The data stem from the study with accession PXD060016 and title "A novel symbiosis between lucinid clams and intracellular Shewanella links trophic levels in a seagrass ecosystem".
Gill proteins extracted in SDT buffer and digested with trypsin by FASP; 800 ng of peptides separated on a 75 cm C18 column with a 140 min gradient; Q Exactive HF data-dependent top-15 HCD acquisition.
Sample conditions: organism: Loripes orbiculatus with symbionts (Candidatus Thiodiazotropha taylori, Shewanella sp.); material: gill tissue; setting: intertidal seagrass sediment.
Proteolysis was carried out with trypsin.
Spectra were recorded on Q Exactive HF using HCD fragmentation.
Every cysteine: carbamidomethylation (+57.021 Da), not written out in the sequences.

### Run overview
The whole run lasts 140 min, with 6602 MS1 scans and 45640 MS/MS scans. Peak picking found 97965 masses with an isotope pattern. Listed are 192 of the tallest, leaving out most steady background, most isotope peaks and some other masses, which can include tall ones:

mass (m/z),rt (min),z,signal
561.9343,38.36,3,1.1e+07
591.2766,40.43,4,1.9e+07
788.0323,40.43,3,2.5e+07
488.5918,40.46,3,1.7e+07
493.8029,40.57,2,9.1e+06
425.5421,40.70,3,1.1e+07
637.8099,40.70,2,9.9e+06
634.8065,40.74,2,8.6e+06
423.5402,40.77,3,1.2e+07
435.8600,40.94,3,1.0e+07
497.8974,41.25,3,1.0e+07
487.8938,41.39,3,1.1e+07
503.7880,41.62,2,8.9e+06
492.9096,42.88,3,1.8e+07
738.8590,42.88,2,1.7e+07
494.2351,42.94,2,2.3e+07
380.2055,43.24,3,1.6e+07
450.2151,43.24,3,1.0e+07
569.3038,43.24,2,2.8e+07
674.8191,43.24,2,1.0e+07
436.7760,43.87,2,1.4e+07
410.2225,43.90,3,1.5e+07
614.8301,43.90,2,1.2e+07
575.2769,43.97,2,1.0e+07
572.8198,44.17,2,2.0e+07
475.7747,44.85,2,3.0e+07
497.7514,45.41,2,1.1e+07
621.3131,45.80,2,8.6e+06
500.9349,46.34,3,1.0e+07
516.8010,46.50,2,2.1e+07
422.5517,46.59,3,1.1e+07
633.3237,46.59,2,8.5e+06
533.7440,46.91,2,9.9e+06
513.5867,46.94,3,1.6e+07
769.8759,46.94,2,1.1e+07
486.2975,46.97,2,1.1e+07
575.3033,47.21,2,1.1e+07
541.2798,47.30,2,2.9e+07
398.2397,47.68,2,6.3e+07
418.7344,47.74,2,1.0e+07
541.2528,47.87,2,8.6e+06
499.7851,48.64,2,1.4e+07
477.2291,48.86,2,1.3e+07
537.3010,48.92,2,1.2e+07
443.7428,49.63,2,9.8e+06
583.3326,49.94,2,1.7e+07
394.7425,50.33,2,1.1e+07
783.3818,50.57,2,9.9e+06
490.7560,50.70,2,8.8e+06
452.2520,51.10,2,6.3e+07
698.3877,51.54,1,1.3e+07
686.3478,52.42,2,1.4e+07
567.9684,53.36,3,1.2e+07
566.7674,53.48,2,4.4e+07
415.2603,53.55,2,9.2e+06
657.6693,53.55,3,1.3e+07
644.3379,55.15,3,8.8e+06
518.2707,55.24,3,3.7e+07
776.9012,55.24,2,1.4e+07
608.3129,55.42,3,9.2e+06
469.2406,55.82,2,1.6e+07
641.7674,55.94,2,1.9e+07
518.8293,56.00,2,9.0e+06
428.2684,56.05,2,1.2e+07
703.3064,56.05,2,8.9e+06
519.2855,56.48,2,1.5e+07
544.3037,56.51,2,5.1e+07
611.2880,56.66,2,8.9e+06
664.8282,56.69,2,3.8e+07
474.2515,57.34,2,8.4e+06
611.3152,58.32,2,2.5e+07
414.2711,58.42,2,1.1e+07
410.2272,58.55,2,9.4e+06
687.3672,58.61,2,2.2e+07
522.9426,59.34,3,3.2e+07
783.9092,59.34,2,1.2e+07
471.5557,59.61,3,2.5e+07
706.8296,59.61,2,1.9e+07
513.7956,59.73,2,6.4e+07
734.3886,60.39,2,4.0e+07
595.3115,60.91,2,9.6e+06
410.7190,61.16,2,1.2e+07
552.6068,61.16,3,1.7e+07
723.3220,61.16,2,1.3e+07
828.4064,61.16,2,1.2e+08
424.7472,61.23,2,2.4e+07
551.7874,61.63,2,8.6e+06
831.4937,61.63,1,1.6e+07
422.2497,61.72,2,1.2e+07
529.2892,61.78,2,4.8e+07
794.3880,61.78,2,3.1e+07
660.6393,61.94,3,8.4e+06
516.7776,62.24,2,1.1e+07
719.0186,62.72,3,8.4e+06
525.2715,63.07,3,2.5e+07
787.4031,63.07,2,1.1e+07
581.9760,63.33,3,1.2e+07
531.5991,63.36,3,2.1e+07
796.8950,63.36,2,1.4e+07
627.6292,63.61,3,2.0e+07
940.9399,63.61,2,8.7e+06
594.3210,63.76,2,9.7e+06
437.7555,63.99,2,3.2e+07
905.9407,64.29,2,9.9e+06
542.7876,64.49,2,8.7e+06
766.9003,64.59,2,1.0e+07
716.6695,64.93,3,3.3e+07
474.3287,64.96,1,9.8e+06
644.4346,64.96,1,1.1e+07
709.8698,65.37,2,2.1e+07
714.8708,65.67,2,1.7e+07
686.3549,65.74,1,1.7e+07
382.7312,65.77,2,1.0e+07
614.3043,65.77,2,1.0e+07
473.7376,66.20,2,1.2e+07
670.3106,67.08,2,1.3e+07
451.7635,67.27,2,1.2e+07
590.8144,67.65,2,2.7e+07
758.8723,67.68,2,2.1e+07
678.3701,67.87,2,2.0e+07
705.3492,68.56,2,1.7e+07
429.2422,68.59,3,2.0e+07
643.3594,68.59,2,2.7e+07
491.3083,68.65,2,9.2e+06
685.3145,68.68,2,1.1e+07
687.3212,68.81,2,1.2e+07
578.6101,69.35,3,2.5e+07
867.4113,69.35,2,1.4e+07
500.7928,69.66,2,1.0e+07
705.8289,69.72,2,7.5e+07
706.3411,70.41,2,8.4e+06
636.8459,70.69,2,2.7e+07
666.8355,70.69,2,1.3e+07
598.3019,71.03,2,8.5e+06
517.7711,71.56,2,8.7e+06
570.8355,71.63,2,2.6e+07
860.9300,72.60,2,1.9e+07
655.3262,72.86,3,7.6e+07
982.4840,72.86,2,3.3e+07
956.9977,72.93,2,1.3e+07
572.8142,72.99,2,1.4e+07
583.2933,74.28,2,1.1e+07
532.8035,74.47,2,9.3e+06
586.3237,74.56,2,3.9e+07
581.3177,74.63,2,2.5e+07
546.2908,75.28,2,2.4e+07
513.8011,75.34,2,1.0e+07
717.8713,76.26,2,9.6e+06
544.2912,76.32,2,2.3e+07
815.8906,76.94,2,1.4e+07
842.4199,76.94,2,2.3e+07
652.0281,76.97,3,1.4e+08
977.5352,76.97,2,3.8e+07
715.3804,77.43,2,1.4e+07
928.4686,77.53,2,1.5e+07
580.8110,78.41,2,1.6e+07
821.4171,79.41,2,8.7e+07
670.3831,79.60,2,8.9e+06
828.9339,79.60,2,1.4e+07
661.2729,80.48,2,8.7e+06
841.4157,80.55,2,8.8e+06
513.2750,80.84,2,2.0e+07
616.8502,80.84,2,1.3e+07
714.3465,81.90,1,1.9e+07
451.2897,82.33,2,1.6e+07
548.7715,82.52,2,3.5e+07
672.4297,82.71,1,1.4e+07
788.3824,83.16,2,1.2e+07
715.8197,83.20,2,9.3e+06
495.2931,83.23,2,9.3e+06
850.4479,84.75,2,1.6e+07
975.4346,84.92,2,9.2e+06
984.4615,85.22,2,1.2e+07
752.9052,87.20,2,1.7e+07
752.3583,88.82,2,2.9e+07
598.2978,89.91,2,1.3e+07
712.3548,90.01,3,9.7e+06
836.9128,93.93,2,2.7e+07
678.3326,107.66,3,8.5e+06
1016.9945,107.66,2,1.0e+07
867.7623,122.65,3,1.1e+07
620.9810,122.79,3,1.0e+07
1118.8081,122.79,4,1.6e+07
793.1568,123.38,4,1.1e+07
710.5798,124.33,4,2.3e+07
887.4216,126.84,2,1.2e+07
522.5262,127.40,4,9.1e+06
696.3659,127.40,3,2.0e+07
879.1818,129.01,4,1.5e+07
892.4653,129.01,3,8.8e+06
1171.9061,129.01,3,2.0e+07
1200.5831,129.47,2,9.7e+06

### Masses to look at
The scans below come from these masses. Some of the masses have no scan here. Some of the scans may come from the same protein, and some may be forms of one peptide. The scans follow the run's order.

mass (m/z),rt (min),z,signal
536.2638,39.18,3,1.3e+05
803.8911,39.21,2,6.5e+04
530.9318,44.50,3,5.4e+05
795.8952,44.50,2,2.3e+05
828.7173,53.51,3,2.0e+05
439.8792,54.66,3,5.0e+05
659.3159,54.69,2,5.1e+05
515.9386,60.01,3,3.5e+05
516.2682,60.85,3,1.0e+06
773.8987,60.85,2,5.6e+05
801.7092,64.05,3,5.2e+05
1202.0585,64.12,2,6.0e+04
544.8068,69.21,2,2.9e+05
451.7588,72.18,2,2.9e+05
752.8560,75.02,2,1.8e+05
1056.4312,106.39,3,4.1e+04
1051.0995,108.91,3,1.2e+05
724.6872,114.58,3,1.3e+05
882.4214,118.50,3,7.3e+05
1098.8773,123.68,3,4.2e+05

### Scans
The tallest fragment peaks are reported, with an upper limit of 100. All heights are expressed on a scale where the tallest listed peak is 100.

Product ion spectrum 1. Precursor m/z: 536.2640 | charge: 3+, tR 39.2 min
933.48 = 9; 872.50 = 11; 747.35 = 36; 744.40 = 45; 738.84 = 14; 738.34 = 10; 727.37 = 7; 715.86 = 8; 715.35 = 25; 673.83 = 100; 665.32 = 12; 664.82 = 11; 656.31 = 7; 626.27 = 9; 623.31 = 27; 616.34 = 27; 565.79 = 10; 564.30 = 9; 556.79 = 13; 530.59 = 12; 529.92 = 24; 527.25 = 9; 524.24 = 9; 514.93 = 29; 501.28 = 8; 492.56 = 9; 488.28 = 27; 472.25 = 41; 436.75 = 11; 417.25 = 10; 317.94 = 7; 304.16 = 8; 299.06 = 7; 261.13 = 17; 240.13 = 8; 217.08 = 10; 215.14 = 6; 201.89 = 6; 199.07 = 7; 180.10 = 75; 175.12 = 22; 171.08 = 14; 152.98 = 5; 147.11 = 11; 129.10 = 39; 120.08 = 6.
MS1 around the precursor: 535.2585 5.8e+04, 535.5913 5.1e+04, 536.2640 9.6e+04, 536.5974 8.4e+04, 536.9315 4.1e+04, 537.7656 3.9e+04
Matched peaks: 175.12 -> y1, 304.16 -> y2, 417.25 -> y3, 488.28 -> y4, 616.34 -> y5, 744.40 -> y6, 872.50 -> y7, 436.75 -> y7++, 501.28 -> y8++, 565.79 -> y9++, 623.31 -> y10++, 673.83 -> y11++, 747.35 -> y12++, 261.13 -> b2, 727.37 -> y6-NH3, 556.79 -> y9-H2O++, 664.82 -> y11-H2O++, 665.32 -> y11-NH3++, 715.35 -> y12-CH4SO++, 738.34 -> y12-H2O++, 738.84 -> y12-NH3++, 514.93 -> p-CH4SO+++, 530.59 -> p-NH3+++, 199.07 -> internal-TD-H2O, 217.08 -> internal-TD
Likeliest peptide: LM(+15.99)TDEEKQQAIER 99%
Protein: 4Fe-4S dicluster domain-containing protein (JAZ07_23820, A0A9E4N8G6, Candidatus Thiodiazotropha)

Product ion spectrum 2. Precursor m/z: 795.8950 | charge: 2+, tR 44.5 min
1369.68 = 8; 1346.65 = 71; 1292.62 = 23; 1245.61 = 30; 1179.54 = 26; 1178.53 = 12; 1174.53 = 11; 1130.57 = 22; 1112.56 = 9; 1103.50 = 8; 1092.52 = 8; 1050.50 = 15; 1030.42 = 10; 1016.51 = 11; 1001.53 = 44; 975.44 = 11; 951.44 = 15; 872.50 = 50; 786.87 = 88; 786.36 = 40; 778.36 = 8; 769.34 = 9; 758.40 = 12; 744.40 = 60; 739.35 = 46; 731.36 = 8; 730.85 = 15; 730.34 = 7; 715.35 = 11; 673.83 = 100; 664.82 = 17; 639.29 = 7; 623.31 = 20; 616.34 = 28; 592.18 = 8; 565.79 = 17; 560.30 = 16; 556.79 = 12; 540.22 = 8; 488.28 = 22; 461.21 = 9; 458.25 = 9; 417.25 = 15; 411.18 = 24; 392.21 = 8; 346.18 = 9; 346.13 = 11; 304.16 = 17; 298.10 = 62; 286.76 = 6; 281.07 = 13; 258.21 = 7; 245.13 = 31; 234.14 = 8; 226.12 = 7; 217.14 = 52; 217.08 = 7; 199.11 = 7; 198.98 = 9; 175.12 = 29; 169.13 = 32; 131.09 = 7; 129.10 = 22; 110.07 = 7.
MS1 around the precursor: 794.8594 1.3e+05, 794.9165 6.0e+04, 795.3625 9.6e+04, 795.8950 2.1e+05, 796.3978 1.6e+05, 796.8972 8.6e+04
Compared with scan 1, this peptide measures about 15.99 Da lighter. Shared peaks include that scan's y3, y4, y5, y6, y7, y9++, y10++ and y11++. Moved by the same mass, divided by the ion's charge: that scan's b2 to 245.13, y12++ to 739.35.
Matched peaks: 175.12 -> y1, 304.16 -> y2, 417.25 -> y3, 488.28 -> y4, 616.34 -> y5, 744.40 -> y6, 872.50 -> y7, 1001.53 -> y8, 1130.57 -> y9, 565.79 -> y9++, 1245.61 -> y10, 623.31 -> y10++, 1346.65 -> y11, 673.83 -> y11++, 739.35 -> y12++, 245.13 -> b2, 346.18 -> b3, 461.21 -> b4, 975.44 -> b8, 1103.50 -> b9, 1174.53 -> b10, 1112.56 -> y9-H2O, 556.79 -> y9-H2O++, 664.82 -> y11-H2O++, 730.34 -> y12-H2O++, 730.85 -> y12-NH3++, 217.14 -> a2, 786.87 -> p-H2O++, 217.08 -> internal-TD, 346.13 -> internal-TDE
Likeliest peptide: LMTDEEKQQAIER 99%
Protein: 4Fe-4S dicluster domain-containing protein (JAZ07_23820, A0A9E4N8G6, Candidatus Thiodiazotropha)

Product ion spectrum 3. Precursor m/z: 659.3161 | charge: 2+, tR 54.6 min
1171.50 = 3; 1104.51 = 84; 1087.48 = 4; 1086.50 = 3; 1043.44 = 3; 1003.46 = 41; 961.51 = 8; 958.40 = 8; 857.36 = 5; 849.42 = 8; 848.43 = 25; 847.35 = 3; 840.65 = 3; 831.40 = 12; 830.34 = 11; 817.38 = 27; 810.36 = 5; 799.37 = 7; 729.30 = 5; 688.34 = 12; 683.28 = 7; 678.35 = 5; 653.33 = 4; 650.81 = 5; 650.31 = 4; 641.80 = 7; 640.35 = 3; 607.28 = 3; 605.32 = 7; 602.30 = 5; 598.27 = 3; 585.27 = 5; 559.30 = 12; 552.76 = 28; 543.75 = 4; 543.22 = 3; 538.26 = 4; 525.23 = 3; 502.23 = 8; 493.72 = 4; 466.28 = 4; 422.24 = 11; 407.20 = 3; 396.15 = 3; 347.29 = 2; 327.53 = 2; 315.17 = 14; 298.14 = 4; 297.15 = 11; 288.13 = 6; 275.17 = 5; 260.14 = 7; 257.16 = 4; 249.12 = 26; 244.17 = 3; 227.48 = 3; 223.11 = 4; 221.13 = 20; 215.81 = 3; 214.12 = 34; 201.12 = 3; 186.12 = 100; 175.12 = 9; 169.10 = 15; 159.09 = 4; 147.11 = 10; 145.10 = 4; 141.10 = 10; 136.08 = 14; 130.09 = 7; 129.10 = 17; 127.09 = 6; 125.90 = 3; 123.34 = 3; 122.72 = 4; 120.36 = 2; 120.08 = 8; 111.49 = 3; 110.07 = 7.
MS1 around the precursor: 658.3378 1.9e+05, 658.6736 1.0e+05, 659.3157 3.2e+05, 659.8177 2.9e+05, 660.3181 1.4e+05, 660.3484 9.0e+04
Matched peaks: 147.11 -> y1, 275.17 -> y2, 422.24 -> y3, 559.30 -> y4, 688.34 -> y5, 817.38 -> y6, 1003.46 -> y7, 502.23 -> y7++, 1104.51 -> y8, 552.76 -> y8++, 602.30 -> y9++, 214.12 -> b2, 315.17 -> b3, 1043.44 -> b8, 1171.50 -> b9, 129.10 -> y1-H2O, 130.09 -> y1-NH3, 257.16 -> y2-H2O, 799.37 -> y6-H2O, 493.72 -> y7-NH3++, 1086.50 -> y8-H2O, 1087.48 -> y8-NH3, 543.75 -> y8-H2O++, 297.15 -> b3-H2O, 298.14 -> b3-NH3, 186.12 -> a2, 650.31 -> p-H2O++, 650.81 -> p-NH3++, 201.12 -> internal-VT, 260.14 -> internal-TW-CO, 288.13 -> internal-TW, 396.15 -> internal-EEH, 543.22 -> internal-EEHF, 110.07 -> imm H, 120.08 -> imm F, 159.09 -> imm W
Likeliest peptide: NVTWEEHFQK 99%
Protein: 4Fe-4S dicluster domain-containing protein (JAZ07_23820, A0A9E4N8G6, Candidatus Thiodiazotropha)

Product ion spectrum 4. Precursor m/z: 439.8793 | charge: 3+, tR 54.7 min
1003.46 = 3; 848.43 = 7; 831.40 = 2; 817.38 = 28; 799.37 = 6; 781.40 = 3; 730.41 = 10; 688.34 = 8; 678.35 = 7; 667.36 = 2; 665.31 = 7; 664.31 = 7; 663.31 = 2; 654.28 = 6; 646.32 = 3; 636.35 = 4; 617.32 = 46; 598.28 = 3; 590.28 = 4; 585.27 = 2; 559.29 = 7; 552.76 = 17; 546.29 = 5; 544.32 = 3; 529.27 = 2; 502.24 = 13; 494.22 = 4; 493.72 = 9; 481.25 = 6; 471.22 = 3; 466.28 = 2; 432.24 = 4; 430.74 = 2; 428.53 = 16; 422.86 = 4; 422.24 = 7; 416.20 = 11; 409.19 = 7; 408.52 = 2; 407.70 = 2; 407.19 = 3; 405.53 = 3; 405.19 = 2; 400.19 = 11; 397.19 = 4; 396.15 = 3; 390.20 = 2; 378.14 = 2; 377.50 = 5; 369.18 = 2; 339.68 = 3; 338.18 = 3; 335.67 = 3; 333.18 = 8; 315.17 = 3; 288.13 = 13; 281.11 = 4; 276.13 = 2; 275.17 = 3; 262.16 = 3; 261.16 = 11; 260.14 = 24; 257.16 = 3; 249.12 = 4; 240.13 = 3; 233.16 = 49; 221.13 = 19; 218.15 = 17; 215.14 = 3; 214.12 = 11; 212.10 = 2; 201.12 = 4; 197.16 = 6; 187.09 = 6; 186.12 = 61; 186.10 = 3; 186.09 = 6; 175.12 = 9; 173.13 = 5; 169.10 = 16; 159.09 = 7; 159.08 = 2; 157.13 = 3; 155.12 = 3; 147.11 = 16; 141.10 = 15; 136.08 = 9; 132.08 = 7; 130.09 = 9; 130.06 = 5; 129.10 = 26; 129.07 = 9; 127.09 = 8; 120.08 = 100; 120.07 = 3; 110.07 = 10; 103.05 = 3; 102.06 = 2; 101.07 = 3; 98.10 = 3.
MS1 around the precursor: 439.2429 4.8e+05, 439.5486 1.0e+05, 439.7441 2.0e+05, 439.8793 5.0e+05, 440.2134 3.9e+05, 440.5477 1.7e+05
The same neutral mass as scan 3, in a different charge state and at about the same time. The peaks in common include scan 3's y2, y3, y4, y5, y6, y7, y7++ and y8++.
Matched peaks: 147.11 -> y1, 275.17 -> y2, 422.24 -> y3, 559.29 -> y4, 688.34 -> y5, 817.38 -> y6, 409.19 -> y6++, 1003.46 -> y7, 502.24 -> y7++, 552.76 -> y8++, 214.12 -> b2, 315.17 -> b3, 129.10 -> y1-H2O, 130.09 -> y1-NH3, 257.16 -> y2-H2O, 335.67 -> y5-H2O++, 799.37 -> y6-H2O, 400.19 -> y6-H2O++, 493.72 -> y7-NH3++, 186.12 -> a2, 378.14 -> internal-EEH-H2O, 396.15 -> internal-EEH, 101.07 -> imm Q, 102.06 -> imm E, 110.07 -> imm H, 120.08 -> imm F, 159.09 -> imm W
Likeliest peptide: NVTWEEHFQK 99%
Protein: 4Fe-4S dicluster domain-containing protein (JAZ07_23820, A0A9E4N8G6, Candidatus Thiodiazotropha)

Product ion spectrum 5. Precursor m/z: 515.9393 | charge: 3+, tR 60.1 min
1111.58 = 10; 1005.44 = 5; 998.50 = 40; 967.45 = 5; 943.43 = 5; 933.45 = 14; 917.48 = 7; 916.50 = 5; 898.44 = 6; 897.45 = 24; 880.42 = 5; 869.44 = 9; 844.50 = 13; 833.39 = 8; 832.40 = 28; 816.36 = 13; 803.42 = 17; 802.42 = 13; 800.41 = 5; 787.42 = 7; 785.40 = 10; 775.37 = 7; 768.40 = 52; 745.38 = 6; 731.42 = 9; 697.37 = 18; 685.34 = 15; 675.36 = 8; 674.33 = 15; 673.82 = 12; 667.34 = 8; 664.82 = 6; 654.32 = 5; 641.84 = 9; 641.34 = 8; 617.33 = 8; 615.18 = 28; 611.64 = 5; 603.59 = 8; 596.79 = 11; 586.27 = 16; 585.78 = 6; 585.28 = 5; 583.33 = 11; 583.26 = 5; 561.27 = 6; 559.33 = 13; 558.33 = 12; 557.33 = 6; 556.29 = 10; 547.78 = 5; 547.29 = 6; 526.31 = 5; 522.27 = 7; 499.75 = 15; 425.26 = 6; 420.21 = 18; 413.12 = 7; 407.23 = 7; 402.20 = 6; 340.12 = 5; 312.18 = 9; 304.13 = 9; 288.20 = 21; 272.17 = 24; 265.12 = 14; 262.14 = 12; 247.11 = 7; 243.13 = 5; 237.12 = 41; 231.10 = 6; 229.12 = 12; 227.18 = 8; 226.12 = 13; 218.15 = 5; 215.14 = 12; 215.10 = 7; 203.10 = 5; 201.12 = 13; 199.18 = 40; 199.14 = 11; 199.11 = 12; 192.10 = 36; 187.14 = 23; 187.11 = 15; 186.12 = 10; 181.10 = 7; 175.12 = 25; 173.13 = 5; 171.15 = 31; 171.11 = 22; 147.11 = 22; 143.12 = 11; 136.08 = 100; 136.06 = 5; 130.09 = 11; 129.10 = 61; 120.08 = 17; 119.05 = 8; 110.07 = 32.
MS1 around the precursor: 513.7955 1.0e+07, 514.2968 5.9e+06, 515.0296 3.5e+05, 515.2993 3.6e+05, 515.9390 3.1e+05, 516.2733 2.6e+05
Matched peaks: 175.12 -> y1, 312.18 -> y2, 425.26 -> y3, 526.31 -> y4, 583.33 -> y5, 697.37 -> y6, 768.40 -> y7, 897.45 -> y8, 998.50 -> y9, 499.75 -> y9++, 1111.58 -> y10, 556.29 -> y10++, 641.34 -> y12++, 265.12 -> b2, 880.42 -> y8-NH3, 547.29 -> y10-H2O++, 547.78 -> y10-NH3++, 247.11 -> b2-H2O, 304.13 -> b3-H2O, 237.12 -> a2, 110.07 -> imm H, 136.08 -> imm Y, 641.84 -> y12++ isotope
Likeliest peptide: YTGIITEANGTIHR 99%

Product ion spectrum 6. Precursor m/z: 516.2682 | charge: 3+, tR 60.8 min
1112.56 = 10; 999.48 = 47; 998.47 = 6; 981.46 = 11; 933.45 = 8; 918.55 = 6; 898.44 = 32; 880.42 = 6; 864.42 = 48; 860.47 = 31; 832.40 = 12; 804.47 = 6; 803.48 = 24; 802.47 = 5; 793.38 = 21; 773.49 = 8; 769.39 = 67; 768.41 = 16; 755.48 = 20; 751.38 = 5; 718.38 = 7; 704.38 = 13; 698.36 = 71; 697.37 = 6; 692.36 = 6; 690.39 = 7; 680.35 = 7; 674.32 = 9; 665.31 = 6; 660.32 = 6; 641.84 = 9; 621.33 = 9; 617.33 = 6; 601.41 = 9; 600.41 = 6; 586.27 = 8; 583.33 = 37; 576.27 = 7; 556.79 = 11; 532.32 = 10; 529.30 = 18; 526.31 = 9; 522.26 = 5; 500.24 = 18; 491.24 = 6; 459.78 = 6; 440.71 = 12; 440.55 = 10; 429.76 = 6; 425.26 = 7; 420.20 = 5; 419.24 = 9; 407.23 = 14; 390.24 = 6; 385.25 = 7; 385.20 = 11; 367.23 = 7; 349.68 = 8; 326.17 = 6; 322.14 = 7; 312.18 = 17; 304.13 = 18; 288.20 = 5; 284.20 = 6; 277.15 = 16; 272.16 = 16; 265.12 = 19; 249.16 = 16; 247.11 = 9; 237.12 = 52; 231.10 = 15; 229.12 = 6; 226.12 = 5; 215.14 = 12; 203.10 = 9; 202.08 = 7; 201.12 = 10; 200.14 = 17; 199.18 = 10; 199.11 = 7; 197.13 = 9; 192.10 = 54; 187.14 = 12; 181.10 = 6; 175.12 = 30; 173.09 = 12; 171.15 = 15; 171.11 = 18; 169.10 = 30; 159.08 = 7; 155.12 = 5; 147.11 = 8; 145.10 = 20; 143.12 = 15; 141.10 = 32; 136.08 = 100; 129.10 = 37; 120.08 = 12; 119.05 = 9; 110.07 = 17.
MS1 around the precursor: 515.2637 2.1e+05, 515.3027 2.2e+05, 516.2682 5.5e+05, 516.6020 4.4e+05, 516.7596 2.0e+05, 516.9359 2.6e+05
Compared with scan 5, this peptide measures about 0.99 Da heavier. Shared peaks include that scan's b2, y1, y2, y3, y4 and y5. Shifted by that mass, divided by the ion's charge: that scan's y6 to 698.36, y7 to 769.39, y8 to 898.44, y9 to 999.48, y9++ to 500.24.
Matched peaks: 175.12 -> y1, 312.18 -> y2, 425.26 -> y3, 526.31 -> y4, 583.33 -> y5, 698.36 -> y6, 349.68 -> y6++, 769.39 -> y7, 385.20 -> y7++, 898.44 -> y8, 999.48 -> y9, 500.24 -> y9++, 1112.56 -> y10, 556.79 -> y10++, 641.84 -> y12++, 692.36 -> y13++, 265.12 -> b2, 322.14 -> b3, 680.35 -> y6-H2O, 751.38 -> y7-H2O, 880.42 -> y8-H2O, 440.71 -> y8-H2O++, 981.46 -> y9-H2O, 491.24 -> y9-H2O++, 247.11 -> b2-H2O, 304.13 -> b3-H2O, 237.12 -> a2, 143.12 -> internal-GI-CO, 159.08 -> internal-TG, 171.11 -> internal-GI, 187.14 -> internal-IT-CO, 197.13 -> internal-IT-H2O, 203.10 -> internal-TE-CO, 215.14 -> internal-IT, 231.10 -> internal-TE, 284.20 -> internal-GII, 385.25 -> internal-TGII, 110.07 -> imm H, 136.08 -> imm Y
Likeliest peptide: YTGIITEAN(+0.98)GTIHR 99%

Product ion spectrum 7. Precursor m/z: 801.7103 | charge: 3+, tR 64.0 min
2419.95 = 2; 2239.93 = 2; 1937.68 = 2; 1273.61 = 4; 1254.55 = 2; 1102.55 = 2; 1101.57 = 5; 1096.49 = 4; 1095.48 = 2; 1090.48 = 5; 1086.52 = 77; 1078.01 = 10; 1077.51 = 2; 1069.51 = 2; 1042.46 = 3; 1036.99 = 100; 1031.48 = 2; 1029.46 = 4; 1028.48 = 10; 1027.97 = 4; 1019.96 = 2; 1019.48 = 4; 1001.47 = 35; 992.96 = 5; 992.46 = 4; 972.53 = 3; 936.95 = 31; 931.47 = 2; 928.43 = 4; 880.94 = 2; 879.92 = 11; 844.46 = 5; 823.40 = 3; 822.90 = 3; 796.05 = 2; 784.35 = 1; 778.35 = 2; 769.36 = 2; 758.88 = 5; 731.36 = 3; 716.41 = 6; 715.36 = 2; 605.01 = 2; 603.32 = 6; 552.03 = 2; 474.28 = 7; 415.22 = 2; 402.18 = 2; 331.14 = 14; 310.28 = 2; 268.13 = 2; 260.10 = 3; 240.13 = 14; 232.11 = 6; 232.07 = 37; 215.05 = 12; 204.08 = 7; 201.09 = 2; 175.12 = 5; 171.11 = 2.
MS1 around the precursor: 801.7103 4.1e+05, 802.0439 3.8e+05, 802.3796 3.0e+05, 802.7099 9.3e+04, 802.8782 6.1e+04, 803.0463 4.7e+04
Matched peaks: 175.12 -> y1, 474.28 -> y3, 603.32 -> y4, 716.41 -> y5, 844.46 -> y6, 972.53 -> y7, 1101.57 -> y8, 1273.61 -> y10, 715.36 -> y11++, 758.88 -> y12++, 822.90 -> y13++, 879.92 -> y14++, 936.95 -> y15++, 1001.47 -> y16++, 1036.99 -> y17++, 1086.52 -> y18++, 232.07 -> b2, 331.14 -> b3, 402.18 -> b4, 928.43 -> y15-NH3++, 992.46 -> y16-H2O++, 992.96 -> y16-NH3++, 1028.48 -> y17-NH3++, 1077.51 -> y18-H2O++, 1078.01 -> y18-NH3++, 204.08 -> a2, 171.11 -> internal-VA, 201.09 -> internal-AE, 232.11 -> internal-CV-CO, 260.10 -> internal-CV
Likeliest peptide: ACVAENNQSRGDEQQIEWIR 99%
Protein: 4Fe-4S dicluster domain-containing protein (JAZ07_23820, A0A9E4N8G6, Candidatus Thiodiazotropha)

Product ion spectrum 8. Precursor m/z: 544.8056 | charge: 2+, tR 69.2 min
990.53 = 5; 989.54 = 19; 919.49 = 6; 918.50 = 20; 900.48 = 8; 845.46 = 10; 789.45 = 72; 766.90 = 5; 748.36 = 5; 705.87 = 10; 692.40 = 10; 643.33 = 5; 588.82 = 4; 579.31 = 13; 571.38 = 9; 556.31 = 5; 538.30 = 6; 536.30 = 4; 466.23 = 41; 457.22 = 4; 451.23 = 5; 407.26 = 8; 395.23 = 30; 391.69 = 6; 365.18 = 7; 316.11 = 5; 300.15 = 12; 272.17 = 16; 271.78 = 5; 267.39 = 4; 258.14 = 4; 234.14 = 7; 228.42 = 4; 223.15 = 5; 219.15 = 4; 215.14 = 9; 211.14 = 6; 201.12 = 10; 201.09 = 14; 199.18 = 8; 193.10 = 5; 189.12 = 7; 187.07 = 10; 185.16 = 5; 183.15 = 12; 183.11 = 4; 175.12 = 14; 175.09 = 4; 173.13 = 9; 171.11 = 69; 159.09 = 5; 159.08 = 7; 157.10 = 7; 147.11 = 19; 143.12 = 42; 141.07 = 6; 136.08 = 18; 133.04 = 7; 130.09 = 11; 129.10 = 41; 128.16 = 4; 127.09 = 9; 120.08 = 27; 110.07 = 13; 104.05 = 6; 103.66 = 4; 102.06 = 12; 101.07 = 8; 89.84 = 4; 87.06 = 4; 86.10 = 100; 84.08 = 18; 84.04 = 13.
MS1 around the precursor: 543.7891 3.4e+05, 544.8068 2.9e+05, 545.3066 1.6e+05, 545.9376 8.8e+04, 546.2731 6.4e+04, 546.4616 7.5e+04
Matched peaks: 147.11 -> y1, 234.14 -> y2, 365.18 -> y3, 466.23 -> y4, 579.31 -> y5, 692.40 -> y6, 789.45 -> y7, 395.23 -> y7++, 171.11 -> b2, 300.15 -> b3, 129.10 -> y1-H2O, 130.09 -> y1-NH3, 900.48 -> y8-H2O, 143.12 -> a2, 183.15 -> internal-PL-CO, 201.09 -> internal-AE, 211.14 -> internal-PL, 215.14 -> internal-IT, 84.04 -> imm E-H2O, 84.08 -> imm K-NH3, 86.10 -> imm L/I, 102.06 -> imm E, 104.05 -> imm M
Likeliest peptide: VAEPLITMSK 99%
Protein: Large ribosomal subunit protein bL17 (rplQ, A0A9E4U1T8, Candidatus Thiodiazotropha)

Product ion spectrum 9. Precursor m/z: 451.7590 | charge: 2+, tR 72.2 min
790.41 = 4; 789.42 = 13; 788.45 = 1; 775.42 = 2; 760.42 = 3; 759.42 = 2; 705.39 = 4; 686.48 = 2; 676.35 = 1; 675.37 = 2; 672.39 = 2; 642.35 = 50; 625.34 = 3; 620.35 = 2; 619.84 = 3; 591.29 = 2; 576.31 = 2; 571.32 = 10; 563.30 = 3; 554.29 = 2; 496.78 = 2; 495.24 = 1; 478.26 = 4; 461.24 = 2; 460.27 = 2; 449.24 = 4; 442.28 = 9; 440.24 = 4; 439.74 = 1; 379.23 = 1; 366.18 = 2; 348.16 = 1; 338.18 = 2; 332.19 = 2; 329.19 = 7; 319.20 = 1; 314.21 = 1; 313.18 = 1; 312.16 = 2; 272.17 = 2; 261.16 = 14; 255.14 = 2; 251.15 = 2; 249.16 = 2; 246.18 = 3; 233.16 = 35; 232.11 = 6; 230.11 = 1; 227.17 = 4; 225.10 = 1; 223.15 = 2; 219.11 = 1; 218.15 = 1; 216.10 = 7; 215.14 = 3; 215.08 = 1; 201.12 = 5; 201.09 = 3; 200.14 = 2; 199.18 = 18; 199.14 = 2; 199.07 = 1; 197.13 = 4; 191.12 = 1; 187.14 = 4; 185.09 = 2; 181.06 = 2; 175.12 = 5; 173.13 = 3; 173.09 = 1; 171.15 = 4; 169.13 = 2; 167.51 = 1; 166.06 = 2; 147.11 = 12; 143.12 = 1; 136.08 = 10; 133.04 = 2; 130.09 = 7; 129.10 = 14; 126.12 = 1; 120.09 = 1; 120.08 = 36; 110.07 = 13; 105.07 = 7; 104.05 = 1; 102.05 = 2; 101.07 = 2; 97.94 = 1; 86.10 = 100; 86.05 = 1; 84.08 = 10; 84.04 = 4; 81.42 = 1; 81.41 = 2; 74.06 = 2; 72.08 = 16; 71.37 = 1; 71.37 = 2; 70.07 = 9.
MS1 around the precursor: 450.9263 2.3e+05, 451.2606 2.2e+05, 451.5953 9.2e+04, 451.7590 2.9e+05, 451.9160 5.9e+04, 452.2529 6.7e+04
Matched peaks: 175.12 -> y1, 272.17 -> y2, 329.19 -> y3, 442.28 -> y4, 571.32 -> y5, 642.35 -> y6, 789.42 -> y7, 261.16 -> b2, 332.19 -> b3, 461.24 -> b4, 255.14 -> y2-NH3, 312.16 -> y3-NH3, 554.29 -> y5-NH3, 233.16 -> a2, 173.09 -> internal-AE-CO, 191.12 -> internal-FA-CO, 201.09 -> internal-AE, 219.11 -> internal-FA, 70.07 -> imm P, 84.04 -> imm E-H2O, 86.10 -> imm L/I, 102.05 -> imm E, 120.08 -> imm F
Likeliest peptide: LFAELGPR 99%
Protein: Large ribosomal subunit protein bL17 (rplQ, A0A9E4U1T8, Candidatus Thiodiazotropha)

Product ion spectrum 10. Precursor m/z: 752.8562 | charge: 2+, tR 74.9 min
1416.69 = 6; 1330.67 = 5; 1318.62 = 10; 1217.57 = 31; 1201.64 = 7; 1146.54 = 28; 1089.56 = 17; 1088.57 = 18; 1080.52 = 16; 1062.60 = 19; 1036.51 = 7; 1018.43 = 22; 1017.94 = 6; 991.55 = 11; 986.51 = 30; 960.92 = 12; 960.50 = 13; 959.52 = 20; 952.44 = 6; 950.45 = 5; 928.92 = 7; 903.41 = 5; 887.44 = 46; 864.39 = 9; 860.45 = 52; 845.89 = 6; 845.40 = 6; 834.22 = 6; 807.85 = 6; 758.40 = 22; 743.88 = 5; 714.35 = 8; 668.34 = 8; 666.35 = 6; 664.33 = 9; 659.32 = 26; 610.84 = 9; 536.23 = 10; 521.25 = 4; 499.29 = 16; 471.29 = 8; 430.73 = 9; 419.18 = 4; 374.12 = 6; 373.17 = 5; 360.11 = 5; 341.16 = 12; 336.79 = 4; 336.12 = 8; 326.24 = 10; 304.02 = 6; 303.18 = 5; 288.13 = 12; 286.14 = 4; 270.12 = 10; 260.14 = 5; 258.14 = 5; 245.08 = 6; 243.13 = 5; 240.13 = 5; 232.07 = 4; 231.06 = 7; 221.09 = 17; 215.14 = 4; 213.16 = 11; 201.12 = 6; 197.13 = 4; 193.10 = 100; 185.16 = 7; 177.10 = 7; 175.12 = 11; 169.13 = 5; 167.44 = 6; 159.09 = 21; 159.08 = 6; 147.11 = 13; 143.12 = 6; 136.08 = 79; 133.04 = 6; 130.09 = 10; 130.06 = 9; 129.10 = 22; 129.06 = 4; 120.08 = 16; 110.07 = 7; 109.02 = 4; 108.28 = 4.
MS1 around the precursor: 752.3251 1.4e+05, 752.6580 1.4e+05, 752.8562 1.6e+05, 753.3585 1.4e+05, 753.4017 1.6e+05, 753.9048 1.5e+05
Matched peaks: 175.12 -> y1, 303.18 -> y3, 499.29 -> y5, 659.32 -> y6, 758.40 -> y7, 887.44 -> y8, 986.51 -> y9, 1146.54 -> y10, 1217.57 -> y11, 1318.62 -> y12, 288.13 -> b2, 270.12 -> b2-H2O, 341.16 -> b3-H2O, 260.14 -> a2, 133.04 -> imm C(cam), 159.09 -> imm W
Likeliest peptide: WTACVEVCPVGAR 99%
Protein: 4Fe-4S dicluster domain-containing protein (JAZ07_23820, A0A9E4N8G6, Candidatus Thiodiazotropha)

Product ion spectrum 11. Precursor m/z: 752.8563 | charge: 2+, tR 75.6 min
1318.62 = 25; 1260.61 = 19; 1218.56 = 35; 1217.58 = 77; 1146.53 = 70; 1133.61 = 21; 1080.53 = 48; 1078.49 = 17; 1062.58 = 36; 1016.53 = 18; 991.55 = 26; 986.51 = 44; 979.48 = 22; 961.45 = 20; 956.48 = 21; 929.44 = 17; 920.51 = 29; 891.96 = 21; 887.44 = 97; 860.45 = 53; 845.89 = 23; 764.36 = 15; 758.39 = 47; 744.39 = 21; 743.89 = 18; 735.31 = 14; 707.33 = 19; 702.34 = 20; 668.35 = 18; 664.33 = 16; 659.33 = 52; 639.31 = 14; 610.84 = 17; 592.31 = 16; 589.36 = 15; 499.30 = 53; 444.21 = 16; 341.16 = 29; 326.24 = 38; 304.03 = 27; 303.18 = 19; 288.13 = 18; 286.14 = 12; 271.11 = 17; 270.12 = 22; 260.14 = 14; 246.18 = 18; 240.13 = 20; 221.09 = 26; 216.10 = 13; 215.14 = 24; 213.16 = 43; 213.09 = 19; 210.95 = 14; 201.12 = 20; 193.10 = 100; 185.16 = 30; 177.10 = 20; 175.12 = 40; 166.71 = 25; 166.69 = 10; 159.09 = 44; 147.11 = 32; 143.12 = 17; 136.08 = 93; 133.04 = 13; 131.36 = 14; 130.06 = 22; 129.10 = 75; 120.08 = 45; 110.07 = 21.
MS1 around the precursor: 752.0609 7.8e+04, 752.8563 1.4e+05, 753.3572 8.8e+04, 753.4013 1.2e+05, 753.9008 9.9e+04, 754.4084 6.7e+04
Same precursor as scan 10. Recurring here: scan 10's y5, y6, y7, y8, y9, y10, y11 and y12.
Matched peaks: 175.12 -> y1, 303.18 -> y3, 499.30 -> y5, 659.33 -> y6, 758.39 -> y7, 887.44 -> y8, 986.51 -> y9, 1146.53 -> y10, 1217.58 -> y11, 1318.62 -> y12, 288.13 -> b2, 270.12 -> b2-H2O, 341.16 -> b3-H2O, 260.14 -> a2, 133.04 -> imm C(cam), 159.09 -> imm W
Likeliest peptide: WTACVEVCPVGAR 99%
Protein: 4Fe-4S dicluster domain-containing protein (JAZ07_23820, A0A9E4N8G6, Candidatus Thiodiazotropha)

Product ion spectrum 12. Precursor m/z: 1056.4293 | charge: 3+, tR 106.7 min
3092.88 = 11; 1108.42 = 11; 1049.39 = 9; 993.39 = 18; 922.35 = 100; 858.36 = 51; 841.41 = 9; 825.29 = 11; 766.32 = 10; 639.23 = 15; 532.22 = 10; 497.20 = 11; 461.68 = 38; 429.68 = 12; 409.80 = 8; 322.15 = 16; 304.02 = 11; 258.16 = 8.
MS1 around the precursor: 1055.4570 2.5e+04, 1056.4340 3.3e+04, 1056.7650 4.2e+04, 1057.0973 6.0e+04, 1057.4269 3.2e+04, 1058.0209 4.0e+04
Matched peaks: 322.15 -> y2, 639.23 -> y5, 825.29 -> y7, 922.35 -> y8, 461.68 -> y8++, 993.39 -> y9, 497.20 -> y9++, 1108.42 -> y10, 258.16 -> y2-CH4SO, 429.68 -> y8-CH4SO++
Likeliest peptide: SAGDFGDVTFSLSDTDLDDTDAPGEDSDM(+15.99)R 60%
Protein: TorF family putative porin (JAZ07_23205, A0A9E4N889, Candidatus Thiodiazotropha), if the peptide is right

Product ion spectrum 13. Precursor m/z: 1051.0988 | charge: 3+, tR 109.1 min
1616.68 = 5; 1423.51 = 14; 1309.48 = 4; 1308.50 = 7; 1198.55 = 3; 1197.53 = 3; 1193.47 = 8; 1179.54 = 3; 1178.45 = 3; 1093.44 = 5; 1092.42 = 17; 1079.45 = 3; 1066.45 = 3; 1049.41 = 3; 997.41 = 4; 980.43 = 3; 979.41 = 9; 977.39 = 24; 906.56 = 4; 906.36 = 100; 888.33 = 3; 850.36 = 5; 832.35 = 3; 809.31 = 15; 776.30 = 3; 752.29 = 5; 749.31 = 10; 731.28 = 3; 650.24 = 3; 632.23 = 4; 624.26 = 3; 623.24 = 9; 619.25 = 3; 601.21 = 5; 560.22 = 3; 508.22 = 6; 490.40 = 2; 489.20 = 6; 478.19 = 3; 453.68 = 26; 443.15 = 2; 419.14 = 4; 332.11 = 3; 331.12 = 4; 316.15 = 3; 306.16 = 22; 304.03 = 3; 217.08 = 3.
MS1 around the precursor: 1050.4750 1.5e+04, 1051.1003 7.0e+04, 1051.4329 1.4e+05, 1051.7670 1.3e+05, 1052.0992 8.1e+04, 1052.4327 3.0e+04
Matched peaks: 306.16 -> y2, 508.22 -> y4, 623.24 -> y5, 752.29 -> y6, 809.31 -> y7, 906.36 -> y8, 453.68 -> y8++, 977.39 -> y9, 489.20 -> y9++, 1092.42 -> y10, 1193.47 -> y11, 1308.50 -> y12, 1423.51 -> y13, 331.12 -> b4, 478.19 -> b5, 650.24 -> b7, 749.31 -> b8, 850.36 -> b9, 997.41 -> b10, 1197.53 -> b12, 632.23 -> b7-H2O, 832.35 -> b9-H2O, 979.41 -> b10-H2O, 1066.45 -> b11-H2O, 1179.54 -> b12-H2O, 217.08 -> internal-DT, 332.11 -> internal-DTD, 419.14 -> internal-SDTD, 601.21 -> internal-PGEDSD, 1198.55 -> b12 isotope
Likeliest peptide: SAGDFGDVTFSLSDTDLDDTDAPGEDSDMR 99%
Protein: TorF family putative porin (JAZ07_23205, A0A9E4N889, Candidatus Thiodiazotropha)

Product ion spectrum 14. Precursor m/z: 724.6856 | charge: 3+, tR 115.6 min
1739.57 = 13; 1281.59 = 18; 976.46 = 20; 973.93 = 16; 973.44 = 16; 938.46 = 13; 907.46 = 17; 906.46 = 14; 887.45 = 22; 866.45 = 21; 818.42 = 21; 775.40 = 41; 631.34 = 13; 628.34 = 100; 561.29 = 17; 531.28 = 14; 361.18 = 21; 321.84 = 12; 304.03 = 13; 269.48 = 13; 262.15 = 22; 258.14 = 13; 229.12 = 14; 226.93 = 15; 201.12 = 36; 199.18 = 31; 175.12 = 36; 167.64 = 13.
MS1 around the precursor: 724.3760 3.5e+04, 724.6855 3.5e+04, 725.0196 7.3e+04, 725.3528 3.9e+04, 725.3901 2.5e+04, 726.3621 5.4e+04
Matched peaks: none
Likeliest peptide: none found

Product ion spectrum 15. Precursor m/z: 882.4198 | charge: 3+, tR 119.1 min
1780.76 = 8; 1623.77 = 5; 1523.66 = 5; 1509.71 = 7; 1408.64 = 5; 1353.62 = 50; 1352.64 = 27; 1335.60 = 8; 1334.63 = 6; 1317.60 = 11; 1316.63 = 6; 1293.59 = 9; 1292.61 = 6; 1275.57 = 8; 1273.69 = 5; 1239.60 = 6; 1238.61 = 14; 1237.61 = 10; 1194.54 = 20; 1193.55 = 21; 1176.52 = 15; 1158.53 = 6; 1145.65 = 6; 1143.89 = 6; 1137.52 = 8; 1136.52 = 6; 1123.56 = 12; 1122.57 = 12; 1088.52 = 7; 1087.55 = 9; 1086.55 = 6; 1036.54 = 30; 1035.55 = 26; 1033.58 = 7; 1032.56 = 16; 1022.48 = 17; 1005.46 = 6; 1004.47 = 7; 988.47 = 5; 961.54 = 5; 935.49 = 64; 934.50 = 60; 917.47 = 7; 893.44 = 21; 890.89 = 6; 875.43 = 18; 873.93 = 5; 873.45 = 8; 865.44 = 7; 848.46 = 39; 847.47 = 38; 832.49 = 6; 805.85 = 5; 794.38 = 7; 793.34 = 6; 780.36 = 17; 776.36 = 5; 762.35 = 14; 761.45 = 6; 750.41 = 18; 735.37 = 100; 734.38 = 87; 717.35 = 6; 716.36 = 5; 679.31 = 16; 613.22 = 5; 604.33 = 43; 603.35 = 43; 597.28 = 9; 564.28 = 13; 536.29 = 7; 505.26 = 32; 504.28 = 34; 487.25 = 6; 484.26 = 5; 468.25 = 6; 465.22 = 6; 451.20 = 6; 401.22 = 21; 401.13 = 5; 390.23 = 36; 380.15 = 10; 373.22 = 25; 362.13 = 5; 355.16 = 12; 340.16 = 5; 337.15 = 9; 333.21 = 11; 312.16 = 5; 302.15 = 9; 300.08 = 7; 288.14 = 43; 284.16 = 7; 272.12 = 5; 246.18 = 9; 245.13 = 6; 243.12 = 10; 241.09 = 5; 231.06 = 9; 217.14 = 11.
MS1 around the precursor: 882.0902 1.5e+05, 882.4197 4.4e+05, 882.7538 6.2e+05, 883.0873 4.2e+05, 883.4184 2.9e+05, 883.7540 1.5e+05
Matched peaks: none
Likeliest peptide: no peptide assigned

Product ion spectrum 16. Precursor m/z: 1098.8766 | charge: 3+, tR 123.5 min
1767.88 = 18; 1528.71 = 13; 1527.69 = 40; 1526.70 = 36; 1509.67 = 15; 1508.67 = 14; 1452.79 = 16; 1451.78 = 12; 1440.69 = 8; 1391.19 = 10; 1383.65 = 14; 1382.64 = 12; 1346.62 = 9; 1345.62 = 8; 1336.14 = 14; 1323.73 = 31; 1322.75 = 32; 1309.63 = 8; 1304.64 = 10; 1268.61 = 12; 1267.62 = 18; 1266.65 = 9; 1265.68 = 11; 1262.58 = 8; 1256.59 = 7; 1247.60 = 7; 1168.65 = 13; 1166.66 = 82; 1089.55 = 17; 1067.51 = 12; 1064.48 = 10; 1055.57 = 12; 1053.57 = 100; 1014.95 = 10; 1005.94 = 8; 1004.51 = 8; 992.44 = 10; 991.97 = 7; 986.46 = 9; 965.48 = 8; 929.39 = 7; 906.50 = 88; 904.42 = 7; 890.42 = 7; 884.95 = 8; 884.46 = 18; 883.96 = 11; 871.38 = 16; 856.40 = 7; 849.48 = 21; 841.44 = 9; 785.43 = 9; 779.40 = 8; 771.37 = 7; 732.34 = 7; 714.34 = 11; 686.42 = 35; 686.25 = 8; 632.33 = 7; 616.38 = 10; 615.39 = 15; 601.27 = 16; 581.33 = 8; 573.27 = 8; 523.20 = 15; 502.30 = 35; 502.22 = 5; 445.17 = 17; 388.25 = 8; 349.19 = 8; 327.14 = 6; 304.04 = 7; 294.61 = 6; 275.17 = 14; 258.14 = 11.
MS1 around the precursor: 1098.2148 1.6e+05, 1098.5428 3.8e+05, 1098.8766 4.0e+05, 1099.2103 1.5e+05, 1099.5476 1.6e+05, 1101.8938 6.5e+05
Matched peaks: 275.17 -> y2, 388.25 -> y3, 502.30 -> y4, 615.39 -> y5, 686.42 -> y6, 849.48 -> y7, 906.50 -> y8, 1053.57 -> y9, 1166.66 -> y10, 1322.75 -> y12, 1451.78 -> y13, 883.96 -> y16++, 523.20 -> b4, 686.25 -> b5, 871.38 -> b7, 1067.51 -> b9, 1267.62 -> b11, 1382.64 -> b12, 1526.70 -> b14, 258.14 -> y2-NH3, 1004.51 -> y19-H2O++, 1266.65 -> y24-H2O++, 1508.67 -> b14-H2O, 1509.67 -> b14-NH3, 1005.94 -> b19-NH3++, 349.19 -> internal-YGK, 445.17 -> internal-PSME, 601.27 -> internal-PSMEGV, 884.46 -> y16++ isotope, 1383.65 -> b12 isotope, 1452.79 -> y13 isotope, 1527.69 -> b14 isotope
Likeliest peptide: YTEEYGKPVTVDGSPSMEGVLFGYALNIQK via the M+2 peak 99%
Protein: 4Fe-4S dicluster domain-containing protein (JAZ07_23820, A0A9E4N8G6, Candidatus Thiodiazotropha)

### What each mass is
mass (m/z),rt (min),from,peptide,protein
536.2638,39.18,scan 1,LM(+15.99)TDEEKQQAIER,4Fe-4S dicluster domain-containing protein (A0A9E4N8G6)
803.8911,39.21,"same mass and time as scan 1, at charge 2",LM(+15.99)TDEEKQQAIER,4Fe-4S dicluster domain-containing protein (A0A9E4N8G6)
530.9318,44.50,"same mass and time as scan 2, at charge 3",LMTDEEKQQAIER,4Fe-4S dicluster domain-containing protein (A0A9E4N8G6)
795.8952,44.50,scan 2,LMTDEEKQQAIER,4Fe-4S dicluster domain-containing protein (A0A9E4N8G6)
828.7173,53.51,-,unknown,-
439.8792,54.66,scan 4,NVTWEEHFQK,4Fe-4S dicluster domain-containing protein (A0A9E4N8G6)
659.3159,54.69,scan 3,NVTWEEHFQK,4Fe-4S dicluster domain-containing protein (A0A9E4N8G6)
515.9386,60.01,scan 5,YTGIITEANGTIHR,-
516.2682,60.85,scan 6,YTGIITEAN(+0.98)GTIHR,-
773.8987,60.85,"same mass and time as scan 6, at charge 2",YTGIITEAN(+0.98)GTIHR,-
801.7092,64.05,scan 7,ACVAENNQSRGDEQQIEWIR,4Fe-4S dicluster domain-containing protein (A0A9E4N8G6)
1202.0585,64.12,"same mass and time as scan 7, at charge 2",ACVAENNQSRGDEQQIEWIR,4Fe-4S dicluster domain-containing protein (A0A9E4N8G6)
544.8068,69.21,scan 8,VAEPLITMSK,rplQ
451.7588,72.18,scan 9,LFAELGPR,rplQ
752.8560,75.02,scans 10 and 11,WTACVEVCPVGAR,4Fe-4S dicluster domain-containing protein (A0A9E4N8G6)
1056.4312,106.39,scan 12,SAGDFGDVTFSLSDTDLDDTDAPGEDSDM(+15.99)R (uncertain),"TorF family putative porin (A0A9E4N889), if the peptide is right"
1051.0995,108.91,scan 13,SAGDFGDVTFSLSDTDLDDTDAPGEDSDMR,TorF family putative porin (A0A9E4N889)
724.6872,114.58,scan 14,unknown,-
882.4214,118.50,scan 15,unknown,-
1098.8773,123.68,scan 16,YTEEYGKPVTVDGSPSMEGVLFGYALNIQK via the M+2 peak,4Fe-4S dicluster domain-containing protein (A0A9E4N8G6)

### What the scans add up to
- Scans 1, 2, 3, 4, 7, 10, 11 and 16: 5 peptides of 4Fe-4S dicluster domain-containing protein (JAZ07_23820, A0A9E4N8G6, Candidatus Thiodiazotropha). These scans cover residues 48-57, 61-73, 78-107, 117-136 and 291-303 of its 342 residues.
- Scans 8 and 9: 2 peptides of Large ribosomal subunit protein bL17 (rplQ, A0A9E4U1T8, Candidatus Thiodiazotropha). These scans cover residues 47-56 and 79-86 of its 134 residues.